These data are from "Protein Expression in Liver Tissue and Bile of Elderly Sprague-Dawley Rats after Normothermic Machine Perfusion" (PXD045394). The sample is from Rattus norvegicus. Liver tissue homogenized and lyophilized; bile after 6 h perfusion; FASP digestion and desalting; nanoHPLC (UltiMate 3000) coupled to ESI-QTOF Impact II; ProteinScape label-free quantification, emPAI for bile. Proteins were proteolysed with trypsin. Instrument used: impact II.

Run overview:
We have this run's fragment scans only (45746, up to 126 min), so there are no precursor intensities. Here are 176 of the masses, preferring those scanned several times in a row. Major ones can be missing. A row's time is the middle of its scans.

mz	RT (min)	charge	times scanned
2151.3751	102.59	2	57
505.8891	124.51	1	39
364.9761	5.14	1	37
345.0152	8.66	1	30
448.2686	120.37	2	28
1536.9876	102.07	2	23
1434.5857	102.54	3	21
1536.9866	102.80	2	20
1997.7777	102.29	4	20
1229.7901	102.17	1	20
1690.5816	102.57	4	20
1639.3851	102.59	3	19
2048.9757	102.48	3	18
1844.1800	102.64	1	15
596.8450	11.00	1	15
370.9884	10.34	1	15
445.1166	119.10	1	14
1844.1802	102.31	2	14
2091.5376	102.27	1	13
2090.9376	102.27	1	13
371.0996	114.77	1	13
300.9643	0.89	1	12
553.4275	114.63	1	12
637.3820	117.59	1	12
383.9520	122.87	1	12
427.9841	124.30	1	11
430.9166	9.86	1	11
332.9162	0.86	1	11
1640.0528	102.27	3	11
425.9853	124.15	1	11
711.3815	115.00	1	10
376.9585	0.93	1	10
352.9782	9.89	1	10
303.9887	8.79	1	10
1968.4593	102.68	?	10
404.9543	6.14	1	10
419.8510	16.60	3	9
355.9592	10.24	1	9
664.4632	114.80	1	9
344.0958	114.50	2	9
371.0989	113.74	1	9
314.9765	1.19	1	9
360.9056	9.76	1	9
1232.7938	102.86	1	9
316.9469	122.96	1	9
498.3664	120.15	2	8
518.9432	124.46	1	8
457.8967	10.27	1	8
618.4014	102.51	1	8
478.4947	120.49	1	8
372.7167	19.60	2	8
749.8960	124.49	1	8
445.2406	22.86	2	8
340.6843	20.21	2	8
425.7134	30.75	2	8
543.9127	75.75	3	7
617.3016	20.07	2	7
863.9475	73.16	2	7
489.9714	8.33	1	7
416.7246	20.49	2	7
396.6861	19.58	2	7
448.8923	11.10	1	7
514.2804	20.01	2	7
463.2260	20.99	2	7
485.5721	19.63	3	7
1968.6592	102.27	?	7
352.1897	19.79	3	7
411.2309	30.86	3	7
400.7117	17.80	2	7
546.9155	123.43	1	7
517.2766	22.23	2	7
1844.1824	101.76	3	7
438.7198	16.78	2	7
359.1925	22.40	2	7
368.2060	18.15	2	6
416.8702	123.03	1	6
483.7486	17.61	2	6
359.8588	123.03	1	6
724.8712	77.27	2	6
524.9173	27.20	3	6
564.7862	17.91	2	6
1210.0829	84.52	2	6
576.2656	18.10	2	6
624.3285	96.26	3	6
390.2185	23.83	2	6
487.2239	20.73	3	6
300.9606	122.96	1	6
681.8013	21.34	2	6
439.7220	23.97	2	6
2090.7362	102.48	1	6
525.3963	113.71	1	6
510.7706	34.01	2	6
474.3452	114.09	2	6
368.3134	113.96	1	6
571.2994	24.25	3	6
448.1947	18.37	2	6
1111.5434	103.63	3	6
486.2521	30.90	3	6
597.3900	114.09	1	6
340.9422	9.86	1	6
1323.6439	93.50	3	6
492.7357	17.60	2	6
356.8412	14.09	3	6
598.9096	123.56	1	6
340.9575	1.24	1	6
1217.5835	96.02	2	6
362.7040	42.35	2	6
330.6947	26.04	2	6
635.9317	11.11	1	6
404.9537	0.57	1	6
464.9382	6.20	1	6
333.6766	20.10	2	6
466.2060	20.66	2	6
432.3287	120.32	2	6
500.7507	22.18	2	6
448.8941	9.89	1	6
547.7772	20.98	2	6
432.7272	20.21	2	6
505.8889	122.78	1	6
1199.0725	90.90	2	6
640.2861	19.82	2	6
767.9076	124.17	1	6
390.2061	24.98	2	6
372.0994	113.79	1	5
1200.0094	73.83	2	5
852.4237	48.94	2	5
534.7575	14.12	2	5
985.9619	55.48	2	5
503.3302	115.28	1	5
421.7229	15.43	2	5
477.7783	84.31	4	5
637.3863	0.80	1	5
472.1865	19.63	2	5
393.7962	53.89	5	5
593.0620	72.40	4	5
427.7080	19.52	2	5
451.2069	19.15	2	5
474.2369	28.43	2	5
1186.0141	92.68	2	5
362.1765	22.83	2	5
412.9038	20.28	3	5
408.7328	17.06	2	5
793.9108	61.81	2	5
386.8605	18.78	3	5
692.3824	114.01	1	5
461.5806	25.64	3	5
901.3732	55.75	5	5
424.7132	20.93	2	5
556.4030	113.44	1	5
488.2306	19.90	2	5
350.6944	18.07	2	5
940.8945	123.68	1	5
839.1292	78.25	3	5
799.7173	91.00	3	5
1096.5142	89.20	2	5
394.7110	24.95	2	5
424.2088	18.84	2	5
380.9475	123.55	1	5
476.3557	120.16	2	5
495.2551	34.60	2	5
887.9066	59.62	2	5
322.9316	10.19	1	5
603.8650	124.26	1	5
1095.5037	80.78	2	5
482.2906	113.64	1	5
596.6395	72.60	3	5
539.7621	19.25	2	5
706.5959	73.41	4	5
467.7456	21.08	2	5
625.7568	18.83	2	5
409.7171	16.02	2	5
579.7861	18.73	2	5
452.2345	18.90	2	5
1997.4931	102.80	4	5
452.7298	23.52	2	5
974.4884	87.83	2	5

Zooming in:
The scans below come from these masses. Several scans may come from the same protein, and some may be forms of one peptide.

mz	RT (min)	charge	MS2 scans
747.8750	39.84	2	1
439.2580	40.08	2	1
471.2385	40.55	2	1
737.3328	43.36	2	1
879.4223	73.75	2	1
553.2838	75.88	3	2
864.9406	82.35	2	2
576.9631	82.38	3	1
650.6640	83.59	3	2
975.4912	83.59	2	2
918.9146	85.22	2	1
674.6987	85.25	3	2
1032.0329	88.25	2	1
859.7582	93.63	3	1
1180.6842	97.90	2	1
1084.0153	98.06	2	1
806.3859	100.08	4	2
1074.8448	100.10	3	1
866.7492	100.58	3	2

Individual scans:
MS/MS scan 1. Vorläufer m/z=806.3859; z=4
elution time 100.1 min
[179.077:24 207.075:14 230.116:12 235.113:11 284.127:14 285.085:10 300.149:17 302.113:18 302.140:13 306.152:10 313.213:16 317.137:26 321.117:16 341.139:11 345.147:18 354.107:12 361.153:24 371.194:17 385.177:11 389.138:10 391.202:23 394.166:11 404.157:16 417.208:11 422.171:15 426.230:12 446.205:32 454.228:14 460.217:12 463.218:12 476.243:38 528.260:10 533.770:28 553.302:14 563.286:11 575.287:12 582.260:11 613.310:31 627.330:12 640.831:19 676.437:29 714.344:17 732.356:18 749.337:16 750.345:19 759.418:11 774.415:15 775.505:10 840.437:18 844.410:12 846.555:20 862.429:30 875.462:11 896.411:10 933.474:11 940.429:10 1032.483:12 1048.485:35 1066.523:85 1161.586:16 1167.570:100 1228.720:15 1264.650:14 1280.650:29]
What each peak is:
476.24 y4
613.31 y5
840.44 y7
1066.52 y9
533.77 y9 2+
1167.57 y10
1280.65 y11
640.83 y11 2+
230.12 b2
563.29 b5
749.34 b7
862.43 b8
933.47 b9
1048.49 b10
1161.59 b11
575.29 y10-H2O 2+
446.21 b4-H2O
844.41 b8-H2O
302.11 int(WD)
371.19 int(GEIA)
454.23 int(PENI)
463.22 int(ADLY)
Peptide call: TQSFVGEIADLYMWDSVLTPENIHSVDR
Match confidence: very likely

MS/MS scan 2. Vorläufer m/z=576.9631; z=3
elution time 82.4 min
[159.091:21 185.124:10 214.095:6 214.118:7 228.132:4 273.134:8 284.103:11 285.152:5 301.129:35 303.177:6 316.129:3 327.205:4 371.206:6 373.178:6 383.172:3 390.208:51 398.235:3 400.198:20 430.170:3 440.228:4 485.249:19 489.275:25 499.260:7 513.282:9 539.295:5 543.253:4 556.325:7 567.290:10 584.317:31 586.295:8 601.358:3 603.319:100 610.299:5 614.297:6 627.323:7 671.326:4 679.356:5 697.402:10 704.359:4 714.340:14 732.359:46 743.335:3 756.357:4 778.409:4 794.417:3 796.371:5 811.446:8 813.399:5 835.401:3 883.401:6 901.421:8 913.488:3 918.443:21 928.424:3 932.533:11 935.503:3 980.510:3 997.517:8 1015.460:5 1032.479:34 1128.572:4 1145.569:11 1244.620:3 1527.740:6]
What each peak is:
303.18 y2
390.21 y3
489.28 y4
603.32 y5
732.36 y6
918.44 y7
1032.48 y8
1145.57 y9
1244.62 y10
371.21 b3
485.25 b4
584.32 b5
697.40 b6
811.45 b7
997.52 b8
373.18 y3-NH3
586.30 y5-NH3
714.34 y6-H2O
901.42 y7-NH3
1015.46 y8-NH3
671.33 y11-NH3 2+
1527.74 y12-NH3
567.29 b5-NH3
794.42 b7-NH3
556.33 a5
214.12 int(NV)
228.13 int(IN)
273.13 int(WN-CO)
301.13 int(WN)
316.13 int(WE)
400.20 int(WNV)
430.17 int(NWE)
513.28 int(IWNV)
543.25 int(INWE)
159.09 immonium W
Peptide call: AIWNVINWENVSQR
Match confidence: near certain

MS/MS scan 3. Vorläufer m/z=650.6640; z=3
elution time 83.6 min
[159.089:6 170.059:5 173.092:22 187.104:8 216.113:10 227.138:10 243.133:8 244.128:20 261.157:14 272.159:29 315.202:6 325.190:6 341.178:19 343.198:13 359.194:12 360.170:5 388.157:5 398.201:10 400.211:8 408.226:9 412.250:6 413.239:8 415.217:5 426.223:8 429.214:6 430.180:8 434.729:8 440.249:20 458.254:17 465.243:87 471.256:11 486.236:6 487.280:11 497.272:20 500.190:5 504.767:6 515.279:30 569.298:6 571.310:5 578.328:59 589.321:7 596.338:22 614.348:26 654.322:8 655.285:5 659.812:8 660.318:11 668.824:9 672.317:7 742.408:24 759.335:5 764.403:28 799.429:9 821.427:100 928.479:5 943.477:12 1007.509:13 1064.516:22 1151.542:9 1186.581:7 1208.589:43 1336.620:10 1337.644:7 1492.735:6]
What each peak is:
261.16 y2
408.23 y3
465.24 y4
578.33 y5
764.40 y6
821.43 y7
1007.51 y8
1064.52 y9
1151.54 y10
1208.59 y11
1336.62 y12
668.82 y12 2+
1492.74 y14
173.09 b2
272.16 b3
359.19 b4
458.25 b5
515.28 b6
614.35 b7
742.41 b8
799.43 b9
943.48 b11
1186.58 b13
244.13 y2-NH3
659.81 y12-H2O 2+
660.32 y12-NH3 2+
341.18 b4-H2O
440.25 b5-H2O
497.27 b6-H2O
596.34 b7-H2O
343.20 int(VSVG)
159.09 immonium W
Peptide call: TAVSVGVQGSGWGWLGFNK
Match confidence: near certain

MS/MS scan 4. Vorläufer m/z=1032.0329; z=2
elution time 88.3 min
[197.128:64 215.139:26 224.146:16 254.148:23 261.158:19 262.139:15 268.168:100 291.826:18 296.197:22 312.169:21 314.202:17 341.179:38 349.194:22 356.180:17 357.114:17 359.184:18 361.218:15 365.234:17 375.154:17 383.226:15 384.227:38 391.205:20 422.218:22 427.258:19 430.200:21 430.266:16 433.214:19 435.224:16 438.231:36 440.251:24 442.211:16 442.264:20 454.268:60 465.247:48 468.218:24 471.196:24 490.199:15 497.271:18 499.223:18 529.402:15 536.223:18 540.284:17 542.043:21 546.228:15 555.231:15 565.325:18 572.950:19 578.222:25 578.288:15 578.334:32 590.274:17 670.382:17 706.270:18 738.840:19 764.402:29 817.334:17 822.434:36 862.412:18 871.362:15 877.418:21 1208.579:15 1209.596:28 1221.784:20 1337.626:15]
Compared with scan 3, this peptide measures about 113.08 Da heavier. Recurring here: scan 3's y2, y4, y5, y6 and y11.
What each peak is:
261.16 y2
465.25 y4
578.33 y5
764.40 y6
1208.58 y11
215.14 b2
391.21 y3-NH3
197.13 b2-H2O
268.17 b3-H2O
454.27 b5-H2O
384.23 int(VGVQ)
Peptide call: LTAVSVGVQGSGWGWLGFNK
Match confidence: very likely

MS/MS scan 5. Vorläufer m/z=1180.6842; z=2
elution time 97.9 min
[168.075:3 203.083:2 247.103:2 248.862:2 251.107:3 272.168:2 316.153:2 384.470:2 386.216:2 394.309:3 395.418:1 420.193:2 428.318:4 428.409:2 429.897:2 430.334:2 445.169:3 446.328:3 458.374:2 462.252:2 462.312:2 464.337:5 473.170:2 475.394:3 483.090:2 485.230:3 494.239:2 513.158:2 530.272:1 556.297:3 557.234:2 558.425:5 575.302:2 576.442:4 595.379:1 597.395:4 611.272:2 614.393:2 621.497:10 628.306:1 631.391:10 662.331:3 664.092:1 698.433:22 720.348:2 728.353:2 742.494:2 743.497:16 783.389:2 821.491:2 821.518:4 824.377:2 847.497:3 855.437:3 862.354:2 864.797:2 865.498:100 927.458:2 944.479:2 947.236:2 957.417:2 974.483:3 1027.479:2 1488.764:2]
What each peak is: none
Peptide call: none found

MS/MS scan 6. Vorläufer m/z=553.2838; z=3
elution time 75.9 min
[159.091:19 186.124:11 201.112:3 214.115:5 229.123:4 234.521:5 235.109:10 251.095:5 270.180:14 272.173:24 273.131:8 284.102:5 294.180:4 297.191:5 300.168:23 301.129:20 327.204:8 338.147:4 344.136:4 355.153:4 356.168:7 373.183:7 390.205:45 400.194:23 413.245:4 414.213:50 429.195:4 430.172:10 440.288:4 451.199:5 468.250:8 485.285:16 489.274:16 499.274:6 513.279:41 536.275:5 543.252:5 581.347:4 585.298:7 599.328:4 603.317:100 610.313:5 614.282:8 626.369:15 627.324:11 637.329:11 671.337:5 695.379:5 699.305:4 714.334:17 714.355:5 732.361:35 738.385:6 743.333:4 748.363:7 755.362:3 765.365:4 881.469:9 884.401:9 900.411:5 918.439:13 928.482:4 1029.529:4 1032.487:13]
Relative to scan 2, the neutral mass is about 71.04 Da lighter. Recurring here: scan 2's y3, y4, y5, y6, y7 and y8. Shifted by that mass: scan 2's b3 to 300.17 (b2 here), b4 to 414.21 (b3 here), b5 to 513.28 (b4 here), b6 to 626.37 (b5 here).
What each peak is:
390.21 y3
489.27 y4
603.32 y5
732.36 y6
918.44 y7
1032.49 y8
300.17 b2
414.21 b3
513.28 b4
626.37 b5
373.18 y3-NH3
714.36 y6-H2O
671.34 y11-NH3 2+
272.17 a2
485.29 a4
273.13 int(WN-CO)
301.13 int(WN)
327.20 int(NVI)
400.19 int(WNV)
430.17 int(NWE)
543.25 int(INWE)
159.09 immonium W
Peptide call: IWNVINWENVSQR
Match confidence: near certain

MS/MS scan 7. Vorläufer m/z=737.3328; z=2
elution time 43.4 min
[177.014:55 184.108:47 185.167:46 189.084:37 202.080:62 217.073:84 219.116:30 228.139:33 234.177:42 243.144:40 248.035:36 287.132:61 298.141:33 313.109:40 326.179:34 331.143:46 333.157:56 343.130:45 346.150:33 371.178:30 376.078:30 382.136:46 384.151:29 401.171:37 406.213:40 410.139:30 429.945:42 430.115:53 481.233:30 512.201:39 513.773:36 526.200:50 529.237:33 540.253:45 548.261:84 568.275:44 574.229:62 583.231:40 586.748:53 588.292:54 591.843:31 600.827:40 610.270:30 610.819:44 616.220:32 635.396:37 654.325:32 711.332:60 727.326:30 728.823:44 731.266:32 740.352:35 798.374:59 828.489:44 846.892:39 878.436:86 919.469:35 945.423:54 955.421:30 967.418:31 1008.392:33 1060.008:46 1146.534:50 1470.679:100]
What each peak is:
548.26 y5
711.33 y6
798.37 y7
945.42 y8
202.08 b2
401.17 b4
529.24 b6
243.14 y2-H2O
313.11 b3-NH3
384.15 b4-NH3
512.20 b6-NH3
728.82 precursor-NH3 2+
Peptide call: [+43.0058]-TGQAAGFSYTDANK
Match confidence: long shot

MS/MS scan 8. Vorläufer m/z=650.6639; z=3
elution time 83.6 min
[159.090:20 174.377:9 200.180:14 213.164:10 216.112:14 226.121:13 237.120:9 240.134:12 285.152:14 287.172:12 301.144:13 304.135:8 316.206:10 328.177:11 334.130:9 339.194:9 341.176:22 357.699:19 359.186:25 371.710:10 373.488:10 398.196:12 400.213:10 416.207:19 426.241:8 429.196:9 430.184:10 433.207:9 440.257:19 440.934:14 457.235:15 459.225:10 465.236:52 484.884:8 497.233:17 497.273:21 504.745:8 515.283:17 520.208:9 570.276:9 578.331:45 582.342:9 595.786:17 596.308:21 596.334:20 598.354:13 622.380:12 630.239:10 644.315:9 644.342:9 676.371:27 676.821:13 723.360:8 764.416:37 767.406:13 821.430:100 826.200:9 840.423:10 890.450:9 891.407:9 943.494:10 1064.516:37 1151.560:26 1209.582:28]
The same precursor as scan 3 and at about the same time. The peaks in common include scan 3's b6, b11, y4, y5, y6, y7, y9 and y10.
What each peak is:
465.24 y4
578.33 y5
764.42 y6
821.43 y7
1064.52 y9
1151.56 y10
359.19 b4
515.28 b6
943.49 b11
595.79 y11-H2O 2+
341.18 b4-H2O
440.26 b5-H2O
497.27 b6-H2O
596.33 b7-H2O
430.18 int(WGW)
159.09 immonium W
Peptide call: TAVSVGVQGSGWGWLGFNK
Match confidence: near certain

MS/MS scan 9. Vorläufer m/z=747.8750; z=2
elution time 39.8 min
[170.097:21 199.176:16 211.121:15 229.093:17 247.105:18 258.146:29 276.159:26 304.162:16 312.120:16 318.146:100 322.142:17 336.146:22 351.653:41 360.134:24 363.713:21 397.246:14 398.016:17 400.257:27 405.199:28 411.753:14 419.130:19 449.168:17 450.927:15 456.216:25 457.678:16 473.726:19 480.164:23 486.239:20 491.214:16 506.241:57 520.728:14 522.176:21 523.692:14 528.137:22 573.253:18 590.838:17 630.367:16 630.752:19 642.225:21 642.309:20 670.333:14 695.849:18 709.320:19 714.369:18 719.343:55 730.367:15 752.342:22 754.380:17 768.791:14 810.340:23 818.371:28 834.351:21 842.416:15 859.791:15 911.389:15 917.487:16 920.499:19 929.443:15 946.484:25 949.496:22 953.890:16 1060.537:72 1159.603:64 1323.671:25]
What each peak is:
276.16 y2
405.20 y3
506.24 y4
719.34 y6
946.48 y8
1060.54 y9
1159.60 y10
258.15 y2-H2O
929.44 y8-NH3
318.15 b3-H2O
Peptide call: ATYVNNLNVTEEK
Match confidence: near certain

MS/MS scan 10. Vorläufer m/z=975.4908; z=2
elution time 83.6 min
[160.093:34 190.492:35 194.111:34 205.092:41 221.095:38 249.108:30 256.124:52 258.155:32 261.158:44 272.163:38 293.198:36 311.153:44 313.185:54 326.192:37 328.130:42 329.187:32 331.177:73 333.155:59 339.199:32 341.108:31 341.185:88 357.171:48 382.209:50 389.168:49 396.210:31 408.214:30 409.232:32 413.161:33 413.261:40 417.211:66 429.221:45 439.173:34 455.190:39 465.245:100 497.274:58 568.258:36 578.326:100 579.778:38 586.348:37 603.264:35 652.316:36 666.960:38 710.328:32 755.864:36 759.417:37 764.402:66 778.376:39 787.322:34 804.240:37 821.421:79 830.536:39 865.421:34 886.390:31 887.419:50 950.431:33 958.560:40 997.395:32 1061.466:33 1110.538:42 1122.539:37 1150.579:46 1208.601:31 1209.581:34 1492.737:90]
The same neutral mass as scan 8, in a different charge state and at about the same time. Recurring here: scan 8's y4, y5, y6 and y7.
What each peak is:
261.16 y2
465.25 y4
578.33 y5
764.40 y6
821.42 y7
1208.60 y11
1492.74 y14
272.16 b3
341.19 b4-H2O
497.27 b6-H2O
Peptide call: TAVSVGVQGSGWGWLGFNK
Match confidence: very likely

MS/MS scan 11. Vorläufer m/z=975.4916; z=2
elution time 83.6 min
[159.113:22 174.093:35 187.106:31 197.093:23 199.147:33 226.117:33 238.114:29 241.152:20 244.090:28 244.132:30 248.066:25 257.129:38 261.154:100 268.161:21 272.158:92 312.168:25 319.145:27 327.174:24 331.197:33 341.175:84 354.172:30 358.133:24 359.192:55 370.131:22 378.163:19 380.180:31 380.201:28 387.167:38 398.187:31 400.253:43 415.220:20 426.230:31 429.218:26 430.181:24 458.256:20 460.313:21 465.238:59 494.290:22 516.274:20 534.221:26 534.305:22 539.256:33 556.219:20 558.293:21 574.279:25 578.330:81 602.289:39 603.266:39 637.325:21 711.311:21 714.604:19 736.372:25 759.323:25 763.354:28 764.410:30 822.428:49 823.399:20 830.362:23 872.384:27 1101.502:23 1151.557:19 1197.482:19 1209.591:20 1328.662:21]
Same neutral mass as scan 8, at another charge and at about the same time. Recurring here: that scan's b4, y4, y5, y6 and y10.
What each peak is:
261.15 y2
465.24 y4
578.33 y5
764.41 y6
1151.56 y10
272.16 b3
359.19 b4
458.26 b5
244.13 y2-NH3
341.18 b4-H2O
331.20 a4
Peptide call: TAVSVGVQGSGWGWLGFNK
Match confidence: very likely

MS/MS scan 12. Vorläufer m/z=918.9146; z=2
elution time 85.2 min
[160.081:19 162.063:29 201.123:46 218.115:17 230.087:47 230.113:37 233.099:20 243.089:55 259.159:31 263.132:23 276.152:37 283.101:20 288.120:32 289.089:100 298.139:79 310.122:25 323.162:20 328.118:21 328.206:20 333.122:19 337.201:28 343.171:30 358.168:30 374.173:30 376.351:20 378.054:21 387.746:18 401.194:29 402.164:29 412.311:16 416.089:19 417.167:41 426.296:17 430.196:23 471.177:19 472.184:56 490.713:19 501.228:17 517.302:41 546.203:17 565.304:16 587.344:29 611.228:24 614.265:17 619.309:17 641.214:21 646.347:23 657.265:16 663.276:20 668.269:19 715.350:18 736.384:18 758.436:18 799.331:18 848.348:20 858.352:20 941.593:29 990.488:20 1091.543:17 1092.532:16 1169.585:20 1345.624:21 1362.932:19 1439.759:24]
What each peak is:
276.15 y2
517.30 y5
646.35 y6
990.49 y9
1091.54 y10
289.09 b2
402.16 b3
715.35 y7-H2O
657.27 b5-H2O
374.17 a3
Peptide call: [+42.0106]-MDLSWATQESEAVAEK
Match confidence: very likely

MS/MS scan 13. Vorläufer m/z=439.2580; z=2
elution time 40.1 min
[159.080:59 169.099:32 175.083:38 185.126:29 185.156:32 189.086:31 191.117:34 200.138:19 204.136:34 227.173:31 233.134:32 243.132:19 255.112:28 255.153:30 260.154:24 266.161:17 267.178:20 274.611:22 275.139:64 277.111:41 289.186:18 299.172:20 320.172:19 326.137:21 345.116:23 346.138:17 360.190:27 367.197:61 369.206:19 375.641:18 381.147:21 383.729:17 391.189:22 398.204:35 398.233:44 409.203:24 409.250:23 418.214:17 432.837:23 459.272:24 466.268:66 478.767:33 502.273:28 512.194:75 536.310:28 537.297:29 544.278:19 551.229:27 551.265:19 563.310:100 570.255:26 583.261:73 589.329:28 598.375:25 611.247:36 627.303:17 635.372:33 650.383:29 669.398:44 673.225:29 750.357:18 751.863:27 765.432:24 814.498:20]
What each peak is:
204.14 y2
367.20 y3
466.27 y4
537.30 y5
650.38 y6
200.14 a2
Peptide call: INLAVYGK
Match confidence: likely

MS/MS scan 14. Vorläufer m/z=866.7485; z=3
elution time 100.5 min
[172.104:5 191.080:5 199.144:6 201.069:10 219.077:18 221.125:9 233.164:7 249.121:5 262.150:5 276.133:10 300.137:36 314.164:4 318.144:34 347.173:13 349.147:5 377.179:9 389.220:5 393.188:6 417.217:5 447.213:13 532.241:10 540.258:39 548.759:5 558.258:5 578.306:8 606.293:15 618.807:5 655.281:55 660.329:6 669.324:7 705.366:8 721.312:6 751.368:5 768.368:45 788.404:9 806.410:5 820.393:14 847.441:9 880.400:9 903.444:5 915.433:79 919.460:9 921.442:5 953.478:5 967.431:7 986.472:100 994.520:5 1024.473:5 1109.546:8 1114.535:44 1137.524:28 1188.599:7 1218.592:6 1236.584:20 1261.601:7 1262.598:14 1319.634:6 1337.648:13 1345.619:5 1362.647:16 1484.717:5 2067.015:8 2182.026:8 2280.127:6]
What each peak is:
262.15 y2
393.19 y3
540.26 y4
655.28 y5
768.37 y6
915.43 y7
986.47 y8
1114.54 y9
1261.60 y10
1362.65 y11
2067.02 y18
2182.03 y19
219.08 b2
318.14 b3
417.22 b4
532.24 b5
880.40 b8
967.43 b9
1137.52 b11
1236.58 b12
618.81 b12 2+
1337.65 b13
669.32 b13 2+
1484.72 b14
548.76 y9-H2O 2+
1345.62 y11-NH3
919.46 y16-H2O 2+
201.07 b2-H2O
300.14 b3-H2O
1218.59 b12-H2O
1319.63 b13-H2O
660.33 b13-H2O 2+
389.22 a4
199.14 int(VV)
249.12 int(TF)
276.13 int(FQ)
347.17 int(FQA)
377.18 int(TFQ)
606.29 int(PNHSGL)
Peptide call: MSVVDPNHSGLVTFQAFIDFMSR
Match confidence: near certain

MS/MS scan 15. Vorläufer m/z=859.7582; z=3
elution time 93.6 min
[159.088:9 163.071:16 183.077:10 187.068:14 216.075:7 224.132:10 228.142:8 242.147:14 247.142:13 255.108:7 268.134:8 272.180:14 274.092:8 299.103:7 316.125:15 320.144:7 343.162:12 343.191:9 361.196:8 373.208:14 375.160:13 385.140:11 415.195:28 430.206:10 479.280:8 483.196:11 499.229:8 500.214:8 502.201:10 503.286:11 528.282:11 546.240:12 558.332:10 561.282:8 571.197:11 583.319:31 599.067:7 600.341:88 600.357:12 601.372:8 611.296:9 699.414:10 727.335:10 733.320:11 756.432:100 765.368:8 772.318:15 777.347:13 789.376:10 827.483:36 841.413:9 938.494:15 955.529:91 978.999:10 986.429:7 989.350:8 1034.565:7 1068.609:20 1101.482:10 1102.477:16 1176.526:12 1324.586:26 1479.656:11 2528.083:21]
What each peak is:
503.29 y5
600.34 y6
699.41 y7
756.43 y8
827.48 y9
955.53 y10
1068.61 y11
247.14 b2
733.32 b7
1176.53 b11
583.32 y6-NH3
938.49 y10-NH3
187.07 int(DA)
242.15 int(IQ)
343.16 int(DIN)
561.28 int(INFW)
Peptide call: VFNDAEGTDINFWIQAGVPGASLR
Match confidence: very likely

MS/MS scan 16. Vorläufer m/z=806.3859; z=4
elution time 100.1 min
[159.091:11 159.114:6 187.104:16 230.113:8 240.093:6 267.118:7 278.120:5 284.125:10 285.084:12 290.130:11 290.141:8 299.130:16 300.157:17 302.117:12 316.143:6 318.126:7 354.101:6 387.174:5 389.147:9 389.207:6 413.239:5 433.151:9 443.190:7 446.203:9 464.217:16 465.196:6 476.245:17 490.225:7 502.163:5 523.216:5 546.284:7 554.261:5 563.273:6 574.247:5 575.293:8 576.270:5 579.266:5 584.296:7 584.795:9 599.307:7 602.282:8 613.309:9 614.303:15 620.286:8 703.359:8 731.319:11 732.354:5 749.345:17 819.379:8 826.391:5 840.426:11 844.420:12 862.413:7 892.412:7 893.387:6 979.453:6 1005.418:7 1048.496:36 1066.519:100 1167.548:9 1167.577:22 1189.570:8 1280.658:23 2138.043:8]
The same precursor as scan 1 and at about the same time. Shared peaks include that scan's b7, b10, y4, y5, y7, y9, y10 and y11.
What each peak is:
290.14 y2
389.21 y3
476.25 y4
613.31 y5
840.43 y7
1066.52 y9
1167.58 y10
584.30 y10 2+
1280.66 y11
230.11 b2
464.22 b4
563.27 b5
749.35 b7
1048.50 b10
575.29 y10-H2O 2+
299.13 b3-H2O
446.20 b4-H2O
602.28 b6-H2O
844.42 b8-H2O
290.13 int(MW-CO)
300.16 int(GEI)
318.13 int(MW)
389.15 int(WDS)
413.24 int(IADL)
433.15 int(MWD)
159.09 immonium W
584.80 y10 2+ M+1
Peptide call: TQSFVGEIADLYMWDSVLTPENIHSVDR
Match confidence: very likely

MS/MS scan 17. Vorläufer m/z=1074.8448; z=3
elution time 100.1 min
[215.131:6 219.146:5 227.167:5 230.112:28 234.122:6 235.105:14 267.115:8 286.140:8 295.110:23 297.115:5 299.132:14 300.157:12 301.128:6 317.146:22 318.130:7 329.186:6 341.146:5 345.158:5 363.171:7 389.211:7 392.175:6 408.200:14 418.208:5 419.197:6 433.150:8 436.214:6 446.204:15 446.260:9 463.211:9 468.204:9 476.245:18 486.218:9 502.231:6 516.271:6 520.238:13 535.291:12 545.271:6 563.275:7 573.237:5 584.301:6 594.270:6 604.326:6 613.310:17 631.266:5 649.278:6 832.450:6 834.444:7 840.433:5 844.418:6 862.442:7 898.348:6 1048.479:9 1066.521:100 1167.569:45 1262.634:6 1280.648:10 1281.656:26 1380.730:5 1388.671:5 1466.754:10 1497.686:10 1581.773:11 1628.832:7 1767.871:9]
The same neutral mass as scan 1, in a different charge state and at about the same time. Shared peaks include that scan's b8, b10, y4, y5, y7, y9, y10 and y11.
What each peak is:
389.21 y3
476.25 y4
613.31 y5
840.43 y7
1066.52 y9
1167.57 y10
584.30 y10 2+
1280.65 y11
1466.75 y13
1581.77 y14
1767.87 y15
230.11 b2
317.15 b3
563.28 b5
862.44 b8
1048.48 b10
1262.63 y11-H2O
299.13 b3-H2O
446.20 b4-H2O
545.27 b5-H2O
844.42 b8-H2O
235.11 int(SF)
267.12 int(YM-CO)
286.14 int(VGE)
295.11 int(YM)
300.16 int(GEI)
341.15 int(PEN)
433.15 int(MWD)
594.27 int(LYMW)
Peptide call: TQSFVGEIADLYMWDSVLTPENIHSVDR
Match confidence: near certain

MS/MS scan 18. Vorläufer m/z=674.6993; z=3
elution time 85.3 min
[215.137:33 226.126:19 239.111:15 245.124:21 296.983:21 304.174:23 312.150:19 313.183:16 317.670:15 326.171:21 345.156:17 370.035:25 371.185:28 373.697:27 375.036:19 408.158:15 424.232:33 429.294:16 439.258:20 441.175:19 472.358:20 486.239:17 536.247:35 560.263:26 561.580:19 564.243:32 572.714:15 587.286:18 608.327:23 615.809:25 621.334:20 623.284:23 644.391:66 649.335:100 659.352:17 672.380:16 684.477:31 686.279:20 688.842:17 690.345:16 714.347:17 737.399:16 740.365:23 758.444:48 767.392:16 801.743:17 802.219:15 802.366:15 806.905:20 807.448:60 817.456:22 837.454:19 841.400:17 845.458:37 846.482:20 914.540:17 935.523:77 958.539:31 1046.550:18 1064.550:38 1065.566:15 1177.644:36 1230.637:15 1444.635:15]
What each peak is:
472.36 y4
644.39 y6
807.45 y7
935.52 y8
1064.55 y9
1177.64 y10
649.34 b5
373.70 b6 2+
845.46 b7
958.54 b8
608.33 b10 2+
1046.55 y9-H2O
817.46 a7
408.16 int(EMF)
Peptide call: LKEMFPVIEQYGDILVK
Match confidence: near certain

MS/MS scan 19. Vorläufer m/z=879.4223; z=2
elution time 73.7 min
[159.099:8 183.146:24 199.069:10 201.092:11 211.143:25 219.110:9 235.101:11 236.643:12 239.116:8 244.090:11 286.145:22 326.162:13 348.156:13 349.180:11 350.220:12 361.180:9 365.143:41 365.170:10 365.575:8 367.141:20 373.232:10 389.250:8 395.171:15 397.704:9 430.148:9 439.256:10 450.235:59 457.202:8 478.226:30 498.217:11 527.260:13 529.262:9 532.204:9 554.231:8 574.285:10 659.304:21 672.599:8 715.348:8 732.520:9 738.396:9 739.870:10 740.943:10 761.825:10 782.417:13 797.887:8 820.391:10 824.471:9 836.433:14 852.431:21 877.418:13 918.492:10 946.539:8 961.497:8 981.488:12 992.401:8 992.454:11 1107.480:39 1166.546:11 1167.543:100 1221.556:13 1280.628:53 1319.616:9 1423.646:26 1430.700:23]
What each peak is:
738.40 y5
852.43 y6
981.49 y7
1167.54 y9
1280.63 y10
797.89 y13 2+
365.14 b3
478.23 b4
574.29 b5-NH3
450.24 a4
Peptide call: YSNILGEENTYLWR
Match confidence: near certain

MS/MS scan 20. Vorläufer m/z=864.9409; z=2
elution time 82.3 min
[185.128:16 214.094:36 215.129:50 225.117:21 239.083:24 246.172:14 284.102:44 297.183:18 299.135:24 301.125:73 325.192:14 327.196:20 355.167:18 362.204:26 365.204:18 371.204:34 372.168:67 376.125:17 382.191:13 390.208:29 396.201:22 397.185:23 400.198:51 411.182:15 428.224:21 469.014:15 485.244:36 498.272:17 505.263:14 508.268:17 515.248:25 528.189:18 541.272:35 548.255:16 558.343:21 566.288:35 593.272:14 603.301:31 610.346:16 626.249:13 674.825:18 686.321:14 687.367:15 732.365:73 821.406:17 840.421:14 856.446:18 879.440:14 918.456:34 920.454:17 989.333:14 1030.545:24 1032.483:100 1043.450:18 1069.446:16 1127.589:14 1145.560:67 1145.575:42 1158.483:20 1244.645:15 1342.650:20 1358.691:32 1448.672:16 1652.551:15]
The same neutral mass as scan 2, at another charge and at about the same time. The peaks in common include scan 2's b3, b4, y3, y6, y7, y8, y9 and y10.
What each peak is:
390.21 y3
732.37 y6
918.46 y7
1032.48 y8
1145.58 y9
1244.65 y10
1358.69 y11
185.13 b2
371.20 b3
485.24 b4
856.45 precursor-NH3 2+
400.20 int(WNV)
Peptide call: AIWNVINWENVSQR
Match confidence: near certain

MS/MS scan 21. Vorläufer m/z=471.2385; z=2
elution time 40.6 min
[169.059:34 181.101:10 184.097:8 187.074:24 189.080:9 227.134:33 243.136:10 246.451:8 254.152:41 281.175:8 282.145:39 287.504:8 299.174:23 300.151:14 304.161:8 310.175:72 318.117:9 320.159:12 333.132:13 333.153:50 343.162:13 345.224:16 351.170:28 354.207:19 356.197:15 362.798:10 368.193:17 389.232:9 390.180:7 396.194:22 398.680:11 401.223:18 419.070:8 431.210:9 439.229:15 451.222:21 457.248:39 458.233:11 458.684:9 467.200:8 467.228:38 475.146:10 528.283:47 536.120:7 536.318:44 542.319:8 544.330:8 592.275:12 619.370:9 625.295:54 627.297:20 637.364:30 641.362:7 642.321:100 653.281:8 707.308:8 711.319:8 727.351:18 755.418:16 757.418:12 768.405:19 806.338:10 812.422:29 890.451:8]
What each peak is:
310.18 y2
457.25 y3
528.28 y4
642.32 y5
755.42 y6
812.42 y7
187.07 b2
300.15 b3
625.30 y5-NH3
169.06 b2-H2O
282.15 b3-H2O
396.19 b4-H2O
467.23 b5-H2O
299.17 int(LNA)
333.15 int(NAF)
Peptide call: EGLNAFYK
Match confidence: near certain

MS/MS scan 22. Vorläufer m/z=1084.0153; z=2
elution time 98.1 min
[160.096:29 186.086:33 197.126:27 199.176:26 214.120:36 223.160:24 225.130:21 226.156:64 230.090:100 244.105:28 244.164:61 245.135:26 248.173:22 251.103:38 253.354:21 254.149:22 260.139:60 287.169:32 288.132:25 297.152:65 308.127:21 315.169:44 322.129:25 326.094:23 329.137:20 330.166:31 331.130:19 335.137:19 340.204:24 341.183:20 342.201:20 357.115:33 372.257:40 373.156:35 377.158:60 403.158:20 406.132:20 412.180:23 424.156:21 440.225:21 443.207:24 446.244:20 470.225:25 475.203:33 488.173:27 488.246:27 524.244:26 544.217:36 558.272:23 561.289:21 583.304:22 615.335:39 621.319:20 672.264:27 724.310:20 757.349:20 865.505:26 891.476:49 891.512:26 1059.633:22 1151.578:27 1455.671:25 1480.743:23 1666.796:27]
What each peak is:
372.26 y3
615.34 y5
1151.58 y9
1480.74 y12
1666.80 y14
214.12 b2
315.17 b3
558.27 b5
297.15 b3-H2O
287.17 a3
Peptide call: [+43.0058]-GITWGEDTLMEYLENPKK
Match confidence: long shot

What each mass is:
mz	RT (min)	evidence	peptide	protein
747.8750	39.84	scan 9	ATYVNNLNVTEEK	Sod2
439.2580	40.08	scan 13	INLAVYGK (uncertain)	Cpq, if the peptide is right
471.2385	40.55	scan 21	EGLNAFYK	Slc25a3
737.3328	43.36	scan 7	[+43.0058]-TGQAAGFSYTDANK (only a guess)	Cycs, if the peptide is right
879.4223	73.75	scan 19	YSNILGEENTYLWR	Slc25a3
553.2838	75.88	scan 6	IWNVINWENVSQR	Sod2
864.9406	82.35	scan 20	AIWNVINWENVSQR	Sod2
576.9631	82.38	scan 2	AIWNVINWENVSQR	Sod2
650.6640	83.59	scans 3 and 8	TAVSVGVQGSGWGWLGFNK	Sod2
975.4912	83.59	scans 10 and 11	TAVSVGVQGSGWGWLGFNK	Sod2
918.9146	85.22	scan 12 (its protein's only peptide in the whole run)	[+42.0106]-MDLSWATQESEAVAEK	Similar to StAR-related protein 1-4E (Predicted), isoform CRA_b (A6JCM2) (rests on one peptide)
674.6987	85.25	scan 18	LKEMFPVIEQYGDILVK	Cyp3a23-3a1
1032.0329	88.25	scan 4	LTAVSVGVQGSGWGWLGFNK	Sod2
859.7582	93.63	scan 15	VFNDAEGTDINFWIQAGVPGASLR	Cpq
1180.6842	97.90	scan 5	unknown	-
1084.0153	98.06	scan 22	[+43.0058]-GITWGEDTLMEYLENPKK (only a guess)	Cycs, if the peptide is right
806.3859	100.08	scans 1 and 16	TQSFVGEIADLYMWDSVLTPENIHSVDR	Apcs
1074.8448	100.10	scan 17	TQSFVGEIADLYMWDSVLTPENIHSVDR	Apcs
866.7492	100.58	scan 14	MSVVDPNHSGLVTFQAFIDFMSR	Actn4

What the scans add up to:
- Scans 2, 3, 4, 6, 8, 9, 10, 11 and 20: 5 peptides of Superoxide dismutase [Mn], mitochondrial (Sod2, P07895). These scans cover residues 56-68, 135-154 and 203-216 of its 222 residues.
- Scans 19 and 21: 2 peptides of Solute carrier family 25 member 3 (Slc25a3, P16036). These scans cover residues 142-155 and 205-212 of its 356 residues.